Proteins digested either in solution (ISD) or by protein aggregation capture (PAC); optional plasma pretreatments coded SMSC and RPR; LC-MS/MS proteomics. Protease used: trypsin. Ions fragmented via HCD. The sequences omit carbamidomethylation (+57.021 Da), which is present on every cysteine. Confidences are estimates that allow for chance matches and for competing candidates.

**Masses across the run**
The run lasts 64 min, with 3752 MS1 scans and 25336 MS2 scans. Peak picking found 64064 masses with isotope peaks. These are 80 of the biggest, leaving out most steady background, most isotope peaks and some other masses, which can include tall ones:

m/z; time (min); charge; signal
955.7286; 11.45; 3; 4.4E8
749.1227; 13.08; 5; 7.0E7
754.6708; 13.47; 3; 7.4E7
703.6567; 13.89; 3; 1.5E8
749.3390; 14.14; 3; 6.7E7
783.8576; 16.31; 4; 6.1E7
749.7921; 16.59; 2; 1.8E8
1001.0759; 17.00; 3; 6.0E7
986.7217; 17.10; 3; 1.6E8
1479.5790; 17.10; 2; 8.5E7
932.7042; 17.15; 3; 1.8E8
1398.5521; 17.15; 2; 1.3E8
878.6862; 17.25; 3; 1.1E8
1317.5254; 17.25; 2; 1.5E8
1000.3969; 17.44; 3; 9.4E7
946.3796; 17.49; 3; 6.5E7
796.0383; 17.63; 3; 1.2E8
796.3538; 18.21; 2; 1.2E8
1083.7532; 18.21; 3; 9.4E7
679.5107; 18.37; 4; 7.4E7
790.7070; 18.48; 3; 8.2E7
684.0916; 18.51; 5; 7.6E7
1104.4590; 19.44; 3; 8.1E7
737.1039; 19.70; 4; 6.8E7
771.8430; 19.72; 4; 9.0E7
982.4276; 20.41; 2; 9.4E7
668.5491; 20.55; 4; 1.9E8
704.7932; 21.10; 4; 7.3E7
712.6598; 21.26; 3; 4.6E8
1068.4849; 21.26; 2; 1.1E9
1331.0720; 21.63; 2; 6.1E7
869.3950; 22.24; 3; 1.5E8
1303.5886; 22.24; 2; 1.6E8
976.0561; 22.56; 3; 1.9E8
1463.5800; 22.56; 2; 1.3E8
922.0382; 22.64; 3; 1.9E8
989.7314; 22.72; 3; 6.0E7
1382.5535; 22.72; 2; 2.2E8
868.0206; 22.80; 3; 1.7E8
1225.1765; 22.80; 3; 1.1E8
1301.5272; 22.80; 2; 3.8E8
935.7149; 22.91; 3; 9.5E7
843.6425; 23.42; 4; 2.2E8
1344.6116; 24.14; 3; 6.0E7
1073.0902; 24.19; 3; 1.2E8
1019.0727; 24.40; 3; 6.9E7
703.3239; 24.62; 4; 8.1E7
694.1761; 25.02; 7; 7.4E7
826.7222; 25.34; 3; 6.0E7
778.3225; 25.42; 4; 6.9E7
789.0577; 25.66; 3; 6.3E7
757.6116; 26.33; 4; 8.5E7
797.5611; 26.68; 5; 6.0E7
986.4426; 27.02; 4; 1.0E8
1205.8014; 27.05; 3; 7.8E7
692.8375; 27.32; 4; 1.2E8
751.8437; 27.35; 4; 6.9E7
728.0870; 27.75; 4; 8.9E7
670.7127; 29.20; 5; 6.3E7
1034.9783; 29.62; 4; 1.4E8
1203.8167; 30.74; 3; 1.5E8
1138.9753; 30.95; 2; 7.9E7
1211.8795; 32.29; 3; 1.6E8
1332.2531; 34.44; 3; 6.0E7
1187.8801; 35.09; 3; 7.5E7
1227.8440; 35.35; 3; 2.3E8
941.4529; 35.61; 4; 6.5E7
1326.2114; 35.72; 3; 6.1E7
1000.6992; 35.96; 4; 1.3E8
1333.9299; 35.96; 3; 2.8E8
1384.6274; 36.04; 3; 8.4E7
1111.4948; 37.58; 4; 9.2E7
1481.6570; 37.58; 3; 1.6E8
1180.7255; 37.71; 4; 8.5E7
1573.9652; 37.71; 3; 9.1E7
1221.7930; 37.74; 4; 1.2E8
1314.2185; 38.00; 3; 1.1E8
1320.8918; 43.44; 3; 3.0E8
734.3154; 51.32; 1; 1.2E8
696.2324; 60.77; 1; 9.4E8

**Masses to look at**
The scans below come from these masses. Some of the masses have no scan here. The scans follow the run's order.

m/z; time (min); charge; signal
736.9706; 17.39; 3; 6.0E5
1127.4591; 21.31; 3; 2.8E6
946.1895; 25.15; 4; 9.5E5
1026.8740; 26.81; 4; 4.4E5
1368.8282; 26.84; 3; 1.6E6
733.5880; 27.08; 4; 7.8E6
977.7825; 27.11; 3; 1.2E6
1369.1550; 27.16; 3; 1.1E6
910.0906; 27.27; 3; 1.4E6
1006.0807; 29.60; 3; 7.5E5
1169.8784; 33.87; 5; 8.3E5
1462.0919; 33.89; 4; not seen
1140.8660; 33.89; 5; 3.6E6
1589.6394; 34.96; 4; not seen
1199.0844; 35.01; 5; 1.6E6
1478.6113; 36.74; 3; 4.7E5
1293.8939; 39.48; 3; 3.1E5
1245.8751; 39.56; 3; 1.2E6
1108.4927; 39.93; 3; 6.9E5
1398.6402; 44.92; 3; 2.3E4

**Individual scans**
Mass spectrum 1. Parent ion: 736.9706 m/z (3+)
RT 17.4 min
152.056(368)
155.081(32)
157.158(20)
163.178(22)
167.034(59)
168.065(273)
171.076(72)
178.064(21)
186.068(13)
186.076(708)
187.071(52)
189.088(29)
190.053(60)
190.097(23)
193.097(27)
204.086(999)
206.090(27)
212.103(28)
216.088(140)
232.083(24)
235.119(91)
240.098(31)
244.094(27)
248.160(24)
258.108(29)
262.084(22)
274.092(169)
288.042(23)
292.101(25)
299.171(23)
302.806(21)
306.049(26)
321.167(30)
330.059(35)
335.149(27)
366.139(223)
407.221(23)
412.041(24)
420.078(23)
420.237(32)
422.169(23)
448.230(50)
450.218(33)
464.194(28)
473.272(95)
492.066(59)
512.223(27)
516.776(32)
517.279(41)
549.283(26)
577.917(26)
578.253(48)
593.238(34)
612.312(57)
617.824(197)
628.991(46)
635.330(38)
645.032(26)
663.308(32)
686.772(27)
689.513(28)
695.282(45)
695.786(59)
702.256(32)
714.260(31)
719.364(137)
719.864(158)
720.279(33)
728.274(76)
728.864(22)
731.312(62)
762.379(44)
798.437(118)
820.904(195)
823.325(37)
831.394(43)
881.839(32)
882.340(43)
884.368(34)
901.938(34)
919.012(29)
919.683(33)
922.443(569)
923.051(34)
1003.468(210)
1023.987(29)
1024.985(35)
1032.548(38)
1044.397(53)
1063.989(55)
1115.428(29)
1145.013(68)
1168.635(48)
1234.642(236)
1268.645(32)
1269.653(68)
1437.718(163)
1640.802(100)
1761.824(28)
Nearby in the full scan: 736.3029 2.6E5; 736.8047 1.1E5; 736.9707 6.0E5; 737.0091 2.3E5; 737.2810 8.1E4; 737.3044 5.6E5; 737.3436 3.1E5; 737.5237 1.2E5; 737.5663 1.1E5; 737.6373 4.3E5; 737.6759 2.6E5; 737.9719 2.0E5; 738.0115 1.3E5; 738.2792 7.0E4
Peak assignments: b2 at 155.081, b3 at 212.103, y2 at 335.149, a5 at 420.237, b5 at 448.230, y3 at 464.194, b10(2+) at 512.223, b6 at 549.283, y4 at 593.238, y12(2+) at 686.772, y7 at 884.368, y8 at 1044.397, y9 at 1115.428
Peptide candidates: {"PGGHVTCQEGAACGPHEECR": "90%"}

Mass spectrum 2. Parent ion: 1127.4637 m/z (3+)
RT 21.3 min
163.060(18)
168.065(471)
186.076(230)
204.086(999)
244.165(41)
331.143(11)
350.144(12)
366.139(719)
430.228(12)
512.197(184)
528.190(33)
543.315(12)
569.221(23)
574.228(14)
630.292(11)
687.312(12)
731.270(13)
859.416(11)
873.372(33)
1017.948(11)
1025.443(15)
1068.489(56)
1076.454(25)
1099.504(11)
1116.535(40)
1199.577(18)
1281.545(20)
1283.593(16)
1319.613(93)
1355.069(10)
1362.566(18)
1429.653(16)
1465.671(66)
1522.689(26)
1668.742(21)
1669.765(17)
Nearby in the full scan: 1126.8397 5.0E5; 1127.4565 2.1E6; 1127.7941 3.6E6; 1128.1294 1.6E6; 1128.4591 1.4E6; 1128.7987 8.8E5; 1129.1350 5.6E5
Peak assignments: oxonium HexNAc-2H2O at 168.065, oxonium HexNAc-H2O at 186.076, oxonium HexNAc at 204.086, y2 at 244.165, internal CGI at 331.143, oxonium HexHexNAc at 366.139, y4 at 430.228, oxonium HexHexNAcFuc at 512.197, oxonium Hex2HexNAc at 528.190, y5 at 543.315, b5 at 574.228, b6 at 687.312, b8 at 873.372, Y0 at 1116.535, Y1 at 1319.613, Y1+Fuc at 1465.671, Y2 at 1522.689, Y2+Fuc at 1668.742
Peptide candidates: {"NECGILADPK plus an N-glycan near 2264 Da; its composition is open": "90%"}

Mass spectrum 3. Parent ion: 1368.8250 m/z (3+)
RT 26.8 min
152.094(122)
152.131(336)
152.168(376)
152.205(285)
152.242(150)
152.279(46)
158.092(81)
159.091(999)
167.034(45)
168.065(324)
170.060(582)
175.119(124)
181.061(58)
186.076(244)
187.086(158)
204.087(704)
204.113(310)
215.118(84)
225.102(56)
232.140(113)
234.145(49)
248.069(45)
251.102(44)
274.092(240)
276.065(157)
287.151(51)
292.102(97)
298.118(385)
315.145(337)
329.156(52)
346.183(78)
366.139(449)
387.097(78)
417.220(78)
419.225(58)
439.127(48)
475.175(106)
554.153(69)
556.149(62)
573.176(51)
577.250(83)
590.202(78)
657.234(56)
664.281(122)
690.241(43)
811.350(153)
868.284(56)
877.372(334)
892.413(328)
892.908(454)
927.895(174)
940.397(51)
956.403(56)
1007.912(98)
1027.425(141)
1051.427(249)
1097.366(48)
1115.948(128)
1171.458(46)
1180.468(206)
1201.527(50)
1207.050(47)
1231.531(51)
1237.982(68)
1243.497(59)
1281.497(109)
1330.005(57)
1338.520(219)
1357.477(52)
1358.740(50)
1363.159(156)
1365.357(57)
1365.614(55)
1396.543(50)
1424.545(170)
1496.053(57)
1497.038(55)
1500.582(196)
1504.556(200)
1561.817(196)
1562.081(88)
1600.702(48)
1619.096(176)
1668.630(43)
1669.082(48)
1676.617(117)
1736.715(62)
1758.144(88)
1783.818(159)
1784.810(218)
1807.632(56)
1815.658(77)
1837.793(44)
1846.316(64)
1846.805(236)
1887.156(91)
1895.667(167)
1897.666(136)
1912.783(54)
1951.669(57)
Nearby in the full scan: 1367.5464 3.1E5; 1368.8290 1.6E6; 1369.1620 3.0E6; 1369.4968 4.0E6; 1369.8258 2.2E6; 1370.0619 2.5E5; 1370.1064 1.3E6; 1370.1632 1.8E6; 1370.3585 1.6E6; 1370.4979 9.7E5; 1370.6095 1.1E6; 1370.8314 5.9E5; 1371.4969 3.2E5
Peak assignments: y1-17 at 158.092, imm(W) at 159.091, y1 at 175.119, y2 at 232.140, internal SC at 248.069, internal CD at 276.065, a2 at 287.151, b2-17 at 298.118, b2 at 315.145, y3-17 at 329.156, y3 at 346.183, y4 at 417.220, internal CDY at 439.127, b3 at 475.175, internal CDYD at 554.153, b4-17 at 573.176, y5 at 577.250, b4 at 590.202, y6 at 664.281, internal PCSESE at 690.241, y7 at 811.350, b6 at 868.284, y15(2+) at 877.372, y16(2+) at 927.895, y8 at 940.397, y17(2+) at 1007.912, y9 at 1027.425, y18(2+) at 1051.427, b8 at 1097.366, y19(2+) at 1115.948, y20-18(2+) at 1171.458, y20(2+) at 1180.468, y21(2+) at 1237.982, y11 at 1243.497, y22(2+) at 1281.497, y23-17(2+) at 1330.005, y23(2+) at 1338.520, precursor-17(3+) at 1363.159, y25(2+) at 1424.545, y26-17(2+) at 1496.053, y13 at 1500.582, y26(2+) at 1504.556, y27(2+) at 1562.081, y28(2+) at 1619.096, y29(2+) at 1676.617, y15-17 at 1736.715, y30(2+) at 1758.144, y31(2+) at 1815.658, y32-17(2+) at 1887.156, y32(2+) at 1895.667
Peptide candidates: {"WQCDYDNDCGDNSDEESCTPRPCSESEFSCANGR": "99%"}

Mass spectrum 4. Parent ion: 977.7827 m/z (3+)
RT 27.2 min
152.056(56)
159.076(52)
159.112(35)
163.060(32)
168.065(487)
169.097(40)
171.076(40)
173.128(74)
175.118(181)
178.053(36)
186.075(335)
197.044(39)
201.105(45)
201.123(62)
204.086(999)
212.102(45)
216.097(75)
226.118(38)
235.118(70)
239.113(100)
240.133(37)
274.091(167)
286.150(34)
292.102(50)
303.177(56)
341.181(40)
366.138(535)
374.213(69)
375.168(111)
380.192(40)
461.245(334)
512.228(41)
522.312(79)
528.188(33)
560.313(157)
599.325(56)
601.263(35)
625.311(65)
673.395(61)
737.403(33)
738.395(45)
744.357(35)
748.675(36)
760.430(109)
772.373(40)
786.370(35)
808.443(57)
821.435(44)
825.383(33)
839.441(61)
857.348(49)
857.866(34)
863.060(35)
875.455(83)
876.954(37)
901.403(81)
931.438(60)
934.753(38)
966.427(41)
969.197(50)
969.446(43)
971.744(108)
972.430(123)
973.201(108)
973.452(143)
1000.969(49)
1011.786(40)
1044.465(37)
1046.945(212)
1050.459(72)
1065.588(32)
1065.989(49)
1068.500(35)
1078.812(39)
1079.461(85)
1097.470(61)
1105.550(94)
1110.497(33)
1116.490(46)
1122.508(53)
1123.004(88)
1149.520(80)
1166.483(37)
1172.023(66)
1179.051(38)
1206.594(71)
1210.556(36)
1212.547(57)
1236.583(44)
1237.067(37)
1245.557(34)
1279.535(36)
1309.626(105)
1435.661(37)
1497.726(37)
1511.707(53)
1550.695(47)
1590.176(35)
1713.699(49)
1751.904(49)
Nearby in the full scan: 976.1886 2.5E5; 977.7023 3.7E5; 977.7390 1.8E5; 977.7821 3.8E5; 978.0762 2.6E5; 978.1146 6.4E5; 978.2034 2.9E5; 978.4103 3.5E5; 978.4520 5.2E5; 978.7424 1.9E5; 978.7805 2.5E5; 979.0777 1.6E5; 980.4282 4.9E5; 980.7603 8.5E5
Peak assignments: y1 at 175.118, b2 at 239.113, y3 at 374.213, b4 at 512.228, y6 at 599.325, b5 at 625.311, b6 at 738.395, b7-18 at 821.435, b7 at 839.441, y16(2+) at 857.348, y9 at 931.438, y20(2+) at 1046.945, y10 at 1068.500, y21(2+) at 1097.470, y23(2+) at 1210.556, y12 at 1212.547, y16 at 1713.699
Peptide candidates: {"HTCILITPPANPCEDGSHTCAPAGQAR": "90%"}

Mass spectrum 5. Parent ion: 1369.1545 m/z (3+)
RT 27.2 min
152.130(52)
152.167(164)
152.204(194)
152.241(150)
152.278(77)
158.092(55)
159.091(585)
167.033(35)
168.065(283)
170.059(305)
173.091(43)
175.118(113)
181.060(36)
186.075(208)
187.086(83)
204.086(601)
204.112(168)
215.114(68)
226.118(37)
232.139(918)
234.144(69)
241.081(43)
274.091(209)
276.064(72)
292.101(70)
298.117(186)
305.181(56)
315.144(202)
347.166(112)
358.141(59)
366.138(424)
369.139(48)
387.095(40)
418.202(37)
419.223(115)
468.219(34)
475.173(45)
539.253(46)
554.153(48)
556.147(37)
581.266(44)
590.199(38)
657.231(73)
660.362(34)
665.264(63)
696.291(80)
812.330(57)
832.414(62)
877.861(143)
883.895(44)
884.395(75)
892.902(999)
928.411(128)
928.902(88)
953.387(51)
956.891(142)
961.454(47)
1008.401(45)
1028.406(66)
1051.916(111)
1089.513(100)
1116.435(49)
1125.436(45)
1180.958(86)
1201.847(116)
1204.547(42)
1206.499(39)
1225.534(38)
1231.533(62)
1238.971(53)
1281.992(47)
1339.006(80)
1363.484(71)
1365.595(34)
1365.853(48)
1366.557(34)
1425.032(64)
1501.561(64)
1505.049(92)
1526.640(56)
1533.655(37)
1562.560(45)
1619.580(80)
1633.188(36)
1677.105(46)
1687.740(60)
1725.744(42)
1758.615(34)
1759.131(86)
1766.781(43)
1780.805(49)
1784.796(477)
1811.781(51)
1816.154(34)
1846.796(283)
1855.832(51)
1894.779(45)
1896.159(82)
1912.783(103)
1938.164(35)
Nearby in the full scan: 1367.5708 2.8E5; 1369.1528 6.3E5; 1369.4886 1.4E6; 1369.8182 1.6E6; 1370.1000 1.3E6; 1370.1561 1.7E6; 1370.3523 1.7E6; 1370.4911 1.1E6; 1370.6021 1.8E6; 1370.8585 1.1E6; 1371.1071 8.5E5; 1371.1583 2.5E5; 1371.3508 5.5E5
Compared with scan 3, the neutral mass is about 0.99 Da heavier. The peaks in common include scan 3's b2, b3, b4, y1 and y2. Shifted by that mass: scan 3's y3 to 347.166, y4 to 418.202, y6 to 665.264, y7 to 812.330, y9 to 1028.406.
Peak assignments: y1-17 at 158.092, imm(W) at 159.091, y1 at 175.118, y2-17 at 215.114, y2 at 232.139, b2-17 at 298.117, b2 at 315.144, y3 at 347.166, y4 at 418.202, b3 at 475.173, internal CDYD at 554.153, b4 at 590.199, y6 at 665.264, y7 at 812.330, y15(2+) at 877.861, y17(2+) at 1008.401, y9 at 1028.406, y18(2+) at 1051.916, y19(2+) at 1116.435, y20(2+) at 1180.958, y22(2+) at 1281.992, y23(2+) at 1339.006, precursor-17(3+) at 1363.484, y25(2+) at 1425.032, y13 at 1501.561, y26(2+) at 1505.049, y27(2+) at 1562.560, y28(2+) at 1619.580, y29(2+) at 1677.105, y30(2+) at 1758.615, y30(2+) 13C at 1759.131, y31(2+) at 1816.154, y32(2+) at 1896.159
Peptide candidates: {"WQCDYDNDCGDNSDEESCTPRPCSESEFSCAN[+0.9840]GR": "99%"}

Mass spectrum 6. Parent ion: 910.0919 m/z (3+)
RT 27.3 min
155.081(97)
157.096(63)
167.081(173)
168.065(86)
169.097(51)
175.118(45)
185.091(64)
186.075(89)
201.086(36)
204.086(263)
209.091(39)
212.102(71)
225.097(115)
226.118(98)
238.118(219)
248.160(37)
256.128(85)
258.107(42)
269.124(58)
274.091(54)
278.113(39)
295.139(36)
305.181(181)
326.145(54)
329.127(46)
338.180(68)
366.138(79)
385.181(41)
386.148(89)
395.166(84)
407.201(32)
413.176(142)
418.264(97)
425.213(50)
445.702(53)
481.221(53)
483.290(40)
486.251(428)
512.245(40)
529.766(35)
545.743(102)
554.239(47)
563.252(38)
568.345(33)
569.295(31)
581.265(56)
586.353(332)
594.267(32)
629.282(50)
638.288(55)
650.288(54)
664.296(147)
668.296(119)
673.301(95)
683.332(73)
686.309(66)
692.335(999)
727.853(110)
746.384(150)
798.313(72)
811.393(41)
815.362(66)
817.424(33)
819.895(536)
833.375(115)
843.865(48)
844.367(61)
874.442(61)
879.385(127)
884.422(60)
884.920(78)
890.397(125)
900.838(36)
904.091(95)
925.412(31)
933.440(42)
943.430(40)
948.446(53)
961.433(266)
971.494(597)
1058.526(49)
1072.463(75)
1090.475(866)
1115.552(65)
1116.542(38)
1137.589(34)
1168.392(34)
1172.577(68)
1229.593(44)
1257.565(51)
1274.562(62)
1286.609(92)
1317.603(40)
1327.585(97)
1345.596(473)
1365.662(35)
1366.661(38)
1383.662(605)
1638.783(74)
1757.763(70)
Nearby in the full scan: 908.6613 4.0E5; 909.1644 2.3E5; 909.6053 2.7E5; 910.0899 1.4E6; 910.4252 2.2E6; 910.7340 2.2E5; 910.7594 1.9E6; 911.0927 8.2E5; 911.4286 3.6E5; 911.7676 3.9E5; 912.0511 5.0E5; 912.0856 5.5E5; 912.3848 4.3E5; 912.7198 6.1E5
Peak assignments: internal PG at 155.081, internal PS-28 at 157.096, internal PS-18 at 167.081, internal AP at 169.097, internal PS at 185.091, internal AE at 201.086, internal PGG at 212.102, b2 at 225.097, internal APG at 226.118, internal PSA-18 at 238.118, y2 at 248.160, internal PSA at 256.128, internal GAE at 258.107, internal PGGG at 269.124, y3 at 305.181, internal PGGGG at 326.145, internal ACP at 329.127, b3 at 338.180, internal PGAC at 386.148, b4-18 at 407.201, internal PGGGGS at 413.176, y4 at 418.264, b4 at 425.213, b9(2+) at 445.702, b10(2+) at 481.221, y10(2+) at 486.251, b5 at 512.245, y11(2+) at 529.766, b11(2+) at 545.743, internal PGACPA at 554.239, y6-18 at 568.345, b6-18 at 581.265, y6 at 586.353, b12(2+) at 594.267, b14-18(2+) at 664.296, b7-18 at 668.296, b14(2+) at 673.301, y16-18(2+) at 683.332, b7 at 686.309, y16(2+) at 692.335, y17(2+) at 727.853, y7 at 746.384, b8-18 at 815.362, y8 at 817.424, y19(2+) at 819.895, b8 at 833.375, y9 at 874.442, b20(2+) at 879.385, y20(2+) at 884.422, y20(2+) 13C at 884.920, b9 at 890.397, precursor-18(3+) at 904.091, a10 at 933.440, b10-18 at 943.430, y22(2+) at 948.446, b10 at 961.433, y10 at 971.494, y11 at 1058.526, b11-18 at 1072.463, b11 at 1090.475, y12 at 1115.552, y13 at 1172.577, y14 at 1229.593, b13 at 1274.562, y15 at 1286.609, a14 at 1317.603, b14-18 at 1327.585, b14 at 1345.596, y16-18 at 1365.662, y16-18 13C at 1366.661, y16 at 1383.662, y19 at 1638.783, b20 at 1757.763
Peptide candidates: {"HSISSSSFGAEPSAPGGGGSPGACPALGTK": "99%"}

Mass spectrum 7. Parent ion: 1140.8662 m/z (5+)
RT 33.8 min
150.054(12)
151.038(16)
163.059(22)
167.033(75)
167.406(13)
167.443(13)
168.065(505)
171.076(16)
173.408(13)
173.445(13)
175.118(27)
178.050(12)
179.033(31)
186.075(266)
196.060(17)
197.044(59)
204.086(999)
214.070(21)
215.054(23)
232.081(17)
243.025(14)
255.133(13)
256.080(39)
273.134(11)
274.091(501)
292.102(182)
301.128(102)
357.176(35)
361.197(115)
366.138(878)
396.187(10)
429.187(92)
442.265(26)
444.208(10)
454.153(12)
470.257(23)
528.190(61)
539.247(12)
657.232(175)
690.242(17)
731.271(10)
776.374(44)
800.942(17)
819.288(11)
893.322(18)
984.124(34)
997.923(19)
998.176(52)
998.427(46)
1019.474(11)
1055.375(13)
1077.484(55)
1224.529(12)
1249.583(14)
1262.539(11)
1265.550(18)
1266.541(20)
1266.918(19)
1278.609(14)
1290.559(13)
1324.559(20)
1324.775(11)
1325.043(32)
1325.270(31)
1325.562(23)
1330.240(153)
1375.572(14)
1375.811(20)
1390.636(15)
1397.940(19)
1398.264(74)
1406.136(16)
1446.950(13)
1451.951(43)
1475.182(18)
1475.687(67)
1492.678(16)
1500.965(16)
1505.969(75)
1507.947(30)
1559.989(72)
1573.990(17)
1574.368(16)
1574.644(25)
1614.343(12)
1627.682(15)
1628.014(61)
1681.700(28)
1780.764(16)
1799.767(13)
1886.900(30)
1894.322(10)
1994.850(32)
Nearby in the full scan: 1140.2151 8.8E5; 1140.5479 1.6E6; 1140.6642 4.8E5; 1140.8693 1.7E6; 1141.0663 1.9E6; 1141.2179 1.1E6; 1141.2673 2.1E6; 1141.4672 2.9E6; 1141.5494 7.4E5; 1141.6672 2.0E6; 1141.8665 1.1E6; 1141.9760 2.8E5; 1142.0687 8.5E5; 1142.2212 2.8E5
Peak assignments: oxonium HexNAc-2H2O at 168.065, y1 at 175.118, oxonium HexNAc-H2O at 186.075, oxonium HexNAc at 204.086, a2 at 273.134, oxonium NeuAc-H2O at 274.091, oxonium NeuAc at 292.102, b2 at 301.128, internal DQL at 357.176, y2 at 361.197, oxonium HexHexNAc at 366.138, b3 at 429.187, oxonium Hex2HexNAc at 528.190, oxonium HexHexNAcNeuAc at 657.232, Y1(4+) at 997.923, Y1(4+) 13C at 998.176, Y1(4+) 13C2 at 998.427, b9 at 1019.474, Y0(3+) at 1262.539, y22-18(2+) at 1324.559, y22-17(2+) at 1325.043, Y1(3+) at 1330.240, y23-17(2+) at 1375.572, Y3(3+) at 1451.951, b14 at 1492.678, Y4(3+) at 1505.969, Y5(3+) at 1559.989, Y1(2+) at 1994.850
Peptide candidates: {"YHQPGHEAVTSAVDQLQQEFHCCGSN[+1913.6770]NSQDWR as its M+1 isotope": "90%"}

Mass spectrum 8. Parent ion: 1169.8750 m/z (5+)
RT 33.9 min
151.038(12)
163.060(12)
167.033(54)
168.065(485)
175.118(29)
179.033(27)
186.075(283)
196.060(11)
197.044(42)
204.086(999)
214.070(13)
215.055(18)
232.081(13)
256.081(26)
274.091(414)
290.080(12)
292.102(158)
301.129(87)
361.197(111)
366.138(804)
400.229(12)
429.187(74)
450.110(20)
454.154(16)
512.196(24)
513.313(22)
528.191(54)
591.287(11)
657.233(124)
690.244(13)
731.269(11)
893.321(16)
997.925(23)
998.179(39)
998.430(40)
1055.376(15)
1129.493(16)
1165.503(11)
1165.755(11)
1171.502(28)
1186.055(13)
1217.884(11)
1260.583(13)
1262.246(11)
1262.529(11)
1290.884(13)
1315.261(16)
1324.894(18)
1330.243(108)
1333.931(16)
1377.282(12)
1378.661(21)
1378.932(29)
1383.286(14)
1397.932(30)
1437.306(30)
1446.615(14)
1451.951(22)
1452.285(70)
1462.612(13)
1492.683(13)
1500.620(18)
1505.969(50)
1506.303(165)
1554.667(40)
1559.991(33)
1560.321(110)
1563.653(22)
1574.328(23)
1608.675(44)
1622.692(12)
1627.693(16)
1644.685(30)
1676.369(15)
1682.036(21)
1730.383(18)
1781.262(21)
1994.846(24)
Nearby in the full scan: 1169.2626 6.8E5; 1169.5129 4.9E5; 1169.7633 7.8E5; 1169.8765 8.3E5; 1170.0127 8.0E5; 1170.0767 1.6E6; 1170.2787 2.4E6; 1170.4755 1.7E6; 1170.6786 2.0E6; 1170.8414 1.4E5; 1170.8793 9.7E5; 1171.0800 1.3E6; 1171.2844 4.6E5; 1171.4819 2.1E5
Peak assignments: none
Peptide candidates: unassigned

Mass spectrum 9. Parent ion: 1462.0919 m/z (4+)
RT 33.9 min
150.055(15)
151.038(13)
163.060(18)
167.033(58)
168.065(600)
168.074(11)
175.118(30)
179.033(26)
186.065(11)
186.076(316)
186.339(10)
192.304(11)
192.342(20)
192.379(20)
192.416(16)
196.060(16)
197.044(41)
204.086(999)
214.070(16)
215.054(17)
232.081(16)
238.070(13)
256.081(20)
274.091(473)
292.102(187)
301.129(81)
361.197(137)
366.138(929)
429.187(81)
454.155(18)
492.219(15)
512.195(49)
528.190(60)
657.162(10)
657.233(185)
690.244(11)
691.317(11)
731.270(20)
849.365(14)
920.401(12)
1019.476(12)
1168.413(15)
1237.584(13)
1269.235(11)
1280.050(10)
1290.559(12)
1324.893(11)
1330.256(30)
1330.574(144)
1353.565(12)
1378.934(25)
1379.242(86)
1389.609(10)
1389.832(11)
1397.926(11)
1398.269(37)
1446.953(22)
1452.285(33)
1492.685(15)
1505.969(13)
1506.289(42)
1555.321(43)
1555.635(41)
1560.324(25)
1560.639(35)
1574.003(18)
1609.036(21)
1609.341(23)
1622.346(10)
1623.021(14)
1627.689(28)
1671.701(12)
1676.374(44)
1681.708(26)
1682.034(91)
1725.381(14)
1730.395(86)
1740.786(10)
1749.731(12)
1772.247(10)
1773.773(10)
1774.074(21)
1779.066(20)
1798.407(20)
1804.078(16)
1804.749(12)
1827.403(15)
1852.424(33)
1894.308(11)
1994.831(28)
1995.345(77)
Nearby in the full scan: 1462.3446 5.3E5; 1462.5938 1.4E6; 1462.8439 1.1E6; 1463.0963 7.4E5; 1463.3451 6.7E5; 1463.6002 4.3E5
Peak assignments: oxonium HexNAc-2H2O at 168.065, y1 at 175.118, oxonium HexNAc-H2O at 186.076, oxonium HexNAc at 204.086, oxonium NeuAc-H2O at 274.091, oxonium NeuAc at 292.102, b2 at 301.129, y2 at 361.197, oxonium HexHexNAc at 366.138, b3 at 429.187, internal PGHEA at 492.219, oxonium HexHexNAcFuc at 512.195, oxonium Hex2HexNAc at 528.190, oxonium HexHexNAcNeuAc at 657.233, y5 at 691.317, b7 at 849.365, b8 at 920.401, b9 at 1019.476, Y1(3+) at 1330.256, b23-17(2+) at 1353.565, Y1+Fuc(3+) at 1378.934, Y2(3+) at 1397.926, Y2(3+) 13C at 1398.269, b14 at 1492.685, Y4(3+) at 1505.969, Y1(2+) at 1994.831, Y1(2+) 13C at 1995.345
Peptide candidates: {"YHQPGHEAVTSAVDQLQQEFHCCGSN[+2059.7349]NSQDWR": "90%"}

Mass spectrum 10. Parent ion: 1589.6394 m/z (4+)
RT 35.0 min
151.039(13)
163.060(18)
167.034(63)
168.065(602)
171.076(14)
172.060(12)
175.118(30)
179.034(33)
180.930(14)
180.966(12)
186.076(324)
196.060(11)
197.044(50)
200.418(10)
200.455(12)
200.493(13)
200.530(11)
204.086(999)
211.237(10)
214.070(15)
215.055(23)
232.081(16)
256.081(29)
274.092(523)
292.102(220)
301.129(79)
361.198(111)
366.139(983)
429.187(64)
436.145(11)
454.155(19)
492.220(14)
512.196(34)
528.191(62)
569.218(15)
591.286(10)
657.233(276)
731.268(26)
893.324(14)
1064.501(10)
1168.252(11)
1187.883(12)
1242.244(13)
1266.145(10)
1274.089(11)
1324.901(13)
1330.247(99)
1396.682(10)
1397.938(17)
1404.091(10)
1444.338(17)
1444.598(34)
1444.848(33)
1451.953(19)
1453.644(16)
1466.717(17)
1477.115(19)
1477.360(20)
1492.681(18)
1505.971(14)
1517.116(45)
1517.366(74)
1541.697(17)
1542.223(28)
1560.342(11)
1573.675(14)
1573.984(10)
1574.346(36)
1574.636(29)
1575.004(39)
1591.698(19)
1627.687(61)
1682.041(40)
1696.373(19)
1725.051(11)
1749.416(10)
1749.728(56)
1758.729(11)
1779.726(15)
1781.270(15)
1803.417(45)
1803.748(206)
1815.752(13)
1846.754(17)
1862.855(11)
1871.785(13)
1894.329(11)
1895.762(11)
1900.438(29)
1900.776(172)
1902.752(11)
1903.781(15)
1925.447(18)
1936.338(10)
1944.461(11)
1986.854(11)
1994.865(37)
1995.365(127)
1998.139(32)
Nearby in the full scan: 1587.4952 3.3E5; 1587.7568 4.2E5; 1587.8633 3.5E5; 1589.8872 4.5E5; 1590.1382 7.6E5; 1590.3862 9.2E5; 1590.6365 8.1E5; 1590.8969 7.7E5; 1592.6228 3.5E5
Peak assignments: none
Peptide candidates: unassigned

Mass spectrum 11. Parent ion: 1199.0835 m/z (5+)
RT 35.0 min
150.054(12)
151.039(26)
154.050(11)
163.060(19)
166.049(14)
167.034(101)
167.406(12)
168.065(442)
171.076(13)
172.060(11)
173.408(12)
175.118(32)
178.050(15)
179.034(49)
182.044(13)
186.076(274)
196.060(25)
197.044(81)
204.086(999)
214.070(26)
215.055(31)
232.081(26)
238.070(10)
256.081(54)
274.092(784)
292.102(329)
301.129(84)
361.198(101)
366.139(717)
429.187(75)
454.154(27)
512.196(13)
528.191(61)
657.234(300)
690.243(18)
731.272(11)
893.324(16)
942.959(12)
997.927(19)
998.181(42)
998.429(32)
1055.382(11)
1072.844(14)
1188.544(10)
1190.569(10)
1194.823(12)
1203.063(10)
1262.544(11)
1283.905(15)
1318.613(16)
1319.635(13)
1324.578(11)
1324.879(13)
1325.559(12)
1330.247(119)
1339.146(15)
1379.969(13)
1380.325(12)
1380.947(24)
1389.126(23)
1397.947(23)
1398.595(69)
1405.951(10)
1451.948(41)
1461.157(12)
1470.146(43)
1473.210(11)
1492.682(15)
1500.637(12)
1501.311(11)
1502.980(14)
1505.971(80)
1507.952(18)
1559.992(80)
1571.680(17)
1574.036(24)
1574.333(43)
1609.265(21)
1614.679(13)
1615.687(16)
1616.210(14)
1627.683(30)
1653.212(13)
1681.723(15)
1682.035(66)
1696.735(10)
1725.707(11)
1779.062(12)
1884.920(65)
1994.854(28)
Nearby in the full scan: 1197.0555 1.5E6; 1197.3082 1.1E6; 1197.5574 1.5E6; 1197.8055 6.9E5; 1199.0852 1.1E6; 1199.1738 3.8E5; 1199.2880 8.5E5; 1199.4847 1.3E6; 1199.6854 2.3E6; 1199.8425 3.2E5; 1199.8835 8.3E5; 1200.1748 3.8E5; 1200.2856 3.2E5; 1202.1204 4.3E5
Peak assignments: none
Peptide candidates: no peptide assigned

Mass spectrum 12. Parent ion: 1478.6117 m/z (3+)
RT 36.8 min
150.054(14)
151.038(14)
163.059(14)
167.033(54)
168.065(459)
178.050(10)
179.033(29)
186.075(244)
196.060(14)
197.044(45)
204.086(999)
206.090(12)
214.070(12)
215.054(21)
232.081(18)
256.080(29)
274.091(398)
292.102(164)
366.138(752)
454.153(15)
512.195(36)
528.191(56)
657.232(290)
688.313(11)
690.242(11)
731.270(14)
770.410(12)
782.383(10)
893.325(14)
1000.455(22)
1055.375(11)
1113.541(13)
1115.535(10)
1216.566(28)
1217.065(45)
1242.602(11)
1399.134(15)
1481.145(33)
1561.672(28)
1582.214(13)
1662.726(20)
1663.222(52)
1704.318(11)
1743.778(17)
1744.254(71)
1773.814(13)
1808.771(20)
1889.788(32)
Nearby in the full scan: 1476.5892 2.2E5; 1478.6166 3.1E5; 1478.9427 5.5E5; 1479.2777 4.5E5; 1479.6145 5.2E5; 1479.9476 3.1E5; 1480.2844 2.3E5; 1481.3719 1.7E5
Peak assignments: none
Peptide candidates: no confident match

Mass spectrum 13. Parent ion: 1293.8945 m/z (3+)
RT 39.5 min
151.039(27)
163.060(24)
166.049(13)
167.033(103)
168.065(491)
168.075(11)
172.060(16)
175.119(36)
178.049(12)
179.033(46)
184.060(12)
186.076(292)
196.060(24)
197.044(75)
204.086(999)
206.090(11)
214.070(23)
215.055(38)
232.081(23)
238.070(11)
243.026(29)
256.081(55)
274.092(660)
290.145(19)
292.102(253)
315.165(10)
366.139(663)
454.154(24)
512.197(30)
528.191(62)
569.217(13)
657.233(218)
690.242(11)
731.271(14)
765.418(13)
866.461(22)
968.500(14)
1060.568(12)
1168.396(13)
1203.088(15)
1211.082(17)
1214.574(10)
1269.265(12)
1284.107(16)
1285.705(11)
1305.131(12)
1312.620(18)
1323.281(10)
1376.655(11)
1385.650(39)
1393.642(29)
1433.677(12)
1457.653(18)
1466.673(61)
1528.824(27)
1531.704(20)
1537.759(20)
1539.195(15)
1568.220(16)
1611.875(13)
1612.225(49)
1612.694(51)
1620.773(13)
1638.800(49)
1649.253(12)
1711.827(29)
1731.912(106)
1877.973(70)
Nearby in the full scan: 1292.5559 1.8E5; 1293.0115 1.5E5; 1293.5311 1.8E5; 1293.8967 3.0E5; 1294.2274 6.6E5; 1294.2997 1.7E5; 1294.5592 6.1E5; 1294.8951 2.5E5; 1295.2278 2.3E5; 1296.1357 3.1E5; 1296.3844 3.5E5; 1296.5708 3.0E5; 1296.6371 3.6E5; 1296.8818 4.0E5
Peak assignments: oxonium HexNAc-2H2O at 168.065, y1 at 175.119, oxonium HexNAc-H2O at 186.076, oxonium HexNAc at 204.086, oxonium NeuAc-H2O at 274.092, y2 at 290.145, oxonium NeuAc at 292.102, internal LNS at 315.165, oxonium HexHexNAc at 366.139, oxonium HexHexNAcFuc at 512.197, oxonium Hex2HexNAc at 528.191, oxonium HexHexNAcNeuAc at 657.233, b9-18 at 866.461, y9 at 1060.568, Y5(2+) at 1211.082, Y0 at 1528.824, Y1 at 1731.912, Y1+Fuc at 1877.973
Peptide candidates: {"LGALN[+2350.8304]SSLQLLEDR": "90%"}

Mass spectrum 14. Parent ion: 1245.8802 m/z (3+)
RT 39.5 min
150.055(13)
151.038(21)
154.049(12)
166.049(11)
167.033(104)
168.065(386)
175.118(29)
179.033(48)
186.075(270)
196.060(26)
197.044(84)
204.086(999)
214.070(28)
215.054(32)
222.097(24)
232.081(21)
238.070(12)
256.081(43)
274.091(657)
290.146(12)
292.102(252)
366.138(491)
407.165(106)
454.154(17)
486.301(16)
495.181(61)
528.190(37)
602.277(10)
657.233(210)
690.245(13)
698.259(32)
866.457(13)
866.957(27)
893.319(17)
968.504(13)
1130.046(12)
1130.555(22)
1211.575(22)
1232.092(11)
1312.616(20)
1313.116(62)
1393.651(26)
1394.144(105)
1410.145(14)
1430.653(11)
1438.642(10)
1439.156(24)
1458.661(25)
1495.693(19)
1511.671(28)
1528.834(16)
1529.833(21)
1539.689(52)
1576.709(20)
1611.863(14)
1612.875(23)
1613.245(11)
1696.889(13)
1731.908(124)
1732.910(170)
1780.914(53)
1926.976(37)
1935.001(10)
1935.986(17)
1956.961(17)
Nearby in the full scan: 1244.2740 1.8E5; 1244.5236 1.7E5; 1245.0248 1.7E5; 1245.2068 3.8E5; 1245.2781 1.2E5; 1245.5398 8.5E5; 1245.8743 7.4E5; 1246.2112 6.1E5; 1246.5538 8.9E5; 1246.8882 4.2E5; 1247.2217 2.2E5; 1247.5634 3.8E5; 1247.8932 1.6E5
Peak assignments: none
Peptide candidates: unknown

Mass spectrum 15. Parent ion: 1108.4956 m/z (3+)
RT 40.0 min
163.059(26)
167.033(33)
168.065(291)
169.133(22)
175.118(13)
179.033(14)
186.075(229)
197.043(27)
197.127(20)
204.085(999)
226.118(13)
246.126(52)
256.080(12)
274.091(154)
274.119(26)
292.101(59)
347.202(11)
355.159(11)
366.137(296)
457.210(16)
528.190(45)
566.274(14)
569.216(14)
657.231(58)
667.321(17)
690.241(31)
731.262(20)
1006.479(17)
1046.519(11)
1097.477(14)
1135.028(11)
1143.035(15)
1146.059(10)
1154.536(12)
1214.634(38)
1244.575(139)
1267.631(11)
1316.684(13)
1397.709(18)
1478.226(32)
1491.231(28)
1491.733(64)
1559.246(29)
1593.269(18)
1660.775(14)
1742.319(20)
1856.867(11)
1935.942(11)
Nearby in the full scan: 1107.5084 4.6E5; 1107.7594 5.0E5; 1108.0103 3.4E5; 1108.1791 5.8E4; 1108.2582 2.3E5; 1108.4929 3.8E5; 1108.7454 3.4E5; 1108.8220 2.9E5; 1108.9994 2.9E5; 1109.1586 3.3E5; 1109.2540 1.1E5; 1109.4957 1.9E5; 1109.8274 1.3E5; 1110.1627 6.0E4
Peak assignments: none
Peptide candidates: no confident match

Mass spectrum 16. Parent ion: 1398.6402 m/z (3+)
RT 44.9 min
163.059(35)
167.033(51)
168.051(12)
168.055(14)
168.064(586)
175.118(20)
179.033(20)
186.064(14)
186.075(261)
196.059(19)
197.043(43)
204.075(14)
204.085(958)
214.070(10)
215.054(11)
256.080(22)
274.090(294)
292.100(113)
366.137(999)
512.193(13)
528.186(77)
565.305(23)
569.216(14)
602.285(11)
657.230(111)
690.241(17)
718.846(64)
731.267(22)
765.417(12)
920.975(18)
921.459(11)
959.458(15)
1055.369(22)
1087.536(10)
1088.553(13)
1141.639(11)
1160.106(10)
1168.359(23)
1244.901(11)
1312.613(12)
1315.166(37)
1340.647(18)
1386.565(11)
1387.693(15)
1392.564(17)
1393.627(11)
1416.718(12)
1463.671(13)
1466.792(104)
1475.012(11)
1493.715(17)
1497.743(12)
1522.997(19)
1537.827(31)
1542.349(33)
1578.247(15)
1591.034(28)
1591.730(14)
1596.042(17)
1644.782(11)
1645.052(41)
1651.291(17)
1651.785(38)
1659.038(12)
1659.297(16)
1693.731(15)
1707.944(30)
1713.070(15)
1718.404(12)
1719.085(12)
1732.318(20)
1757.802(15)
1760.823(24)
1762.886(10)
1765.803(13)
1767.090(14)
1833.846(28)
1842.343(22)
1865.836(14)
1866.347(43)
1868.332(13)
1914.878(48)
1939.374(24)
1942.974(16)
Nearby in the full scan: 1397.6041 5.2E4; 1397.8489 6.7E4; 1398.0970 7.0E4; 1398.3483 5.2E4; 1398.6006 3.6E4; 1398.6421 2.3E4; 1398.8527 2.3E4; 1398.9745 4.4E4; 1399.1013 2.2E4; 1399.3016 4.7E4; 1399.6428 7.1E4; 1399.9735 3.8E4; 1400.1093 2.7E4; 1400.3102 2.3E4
Peak assignments: oxonium HexNAc-2H2O at 168.064, y1 at 175.118, oxonium HexNAc-H2O at 186.075, oxonium HexNAc at 204.085, oxonium HexHexNAc at 366.137, oxonium HexHexNAcFuc at 512.193, oxonium Hex2HexNAc at 528.186, y5 at 565.305, y7 at 765.417, b9 at 959.458, Y1+Fuc(2+) at 1387.693, y14 at 1466.792, y15 at 1537.827, Y4(2+) at 1578.247, y17 at 1707.944
Peptide candidates: {"NCTTLQGLAPGTAYLVTVTAAFR, glycosylated (about 1769 Da of glycan, composition uncertain)": "90%"}

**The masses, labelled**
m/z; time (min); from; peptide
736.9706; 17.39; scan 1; PGGHVTCQEGAACGPHEECR
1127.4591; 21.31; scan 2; NECGILADPK with an N-glycan of about 2264 Da, composition not settled
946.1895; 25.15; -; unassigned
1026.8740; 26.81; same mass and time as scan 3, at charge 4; WQCDYDNDCGDNSDEESCTPRPCSESEFSCANGR
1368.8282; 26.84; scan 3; WQCDYDNDCGDNSDEESCTPRPCSESEFSCANGR
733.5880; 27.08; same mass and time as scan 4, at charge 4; HTCILITPPANPCEDGSHTCAPAGQAR
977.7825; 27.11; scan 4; HTCILITPPANPCEDGSHTCAPAGQAR
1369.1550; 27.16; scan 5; WQCDYDNDCGDNSDEESCTPRPCSESEFSCAN[+0.9840]GR
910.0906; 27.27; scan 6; HSISSSSFGAEPSAPGGGGSPGACPALGTK
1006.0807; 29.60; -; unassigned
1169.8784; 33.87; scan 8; unassigned
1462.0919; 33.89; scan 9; YHQPGHEAVTSAVDQLQQEFHCCGSN[+2059.7349]NSQDWR
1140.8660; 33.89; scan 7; YHQPGHEAVTSAVDQLQQEFHCCGSN[+1913.6770]NSQDWR as its M+1 isotope
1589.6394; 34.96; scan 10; unassigned
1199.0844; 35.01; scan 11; unassigned
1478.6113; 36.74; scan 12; unassigned
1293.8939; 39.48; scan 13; LGALN[+2350.8304]SSLQLLEDR
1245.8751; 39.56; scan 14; unassigned
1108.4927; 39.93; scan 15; unassigned
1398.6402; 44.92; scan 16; NCTTLQGLAPGTAYLVTVTAAFR carrying about 1769 Da of N-glycan of unsettled composition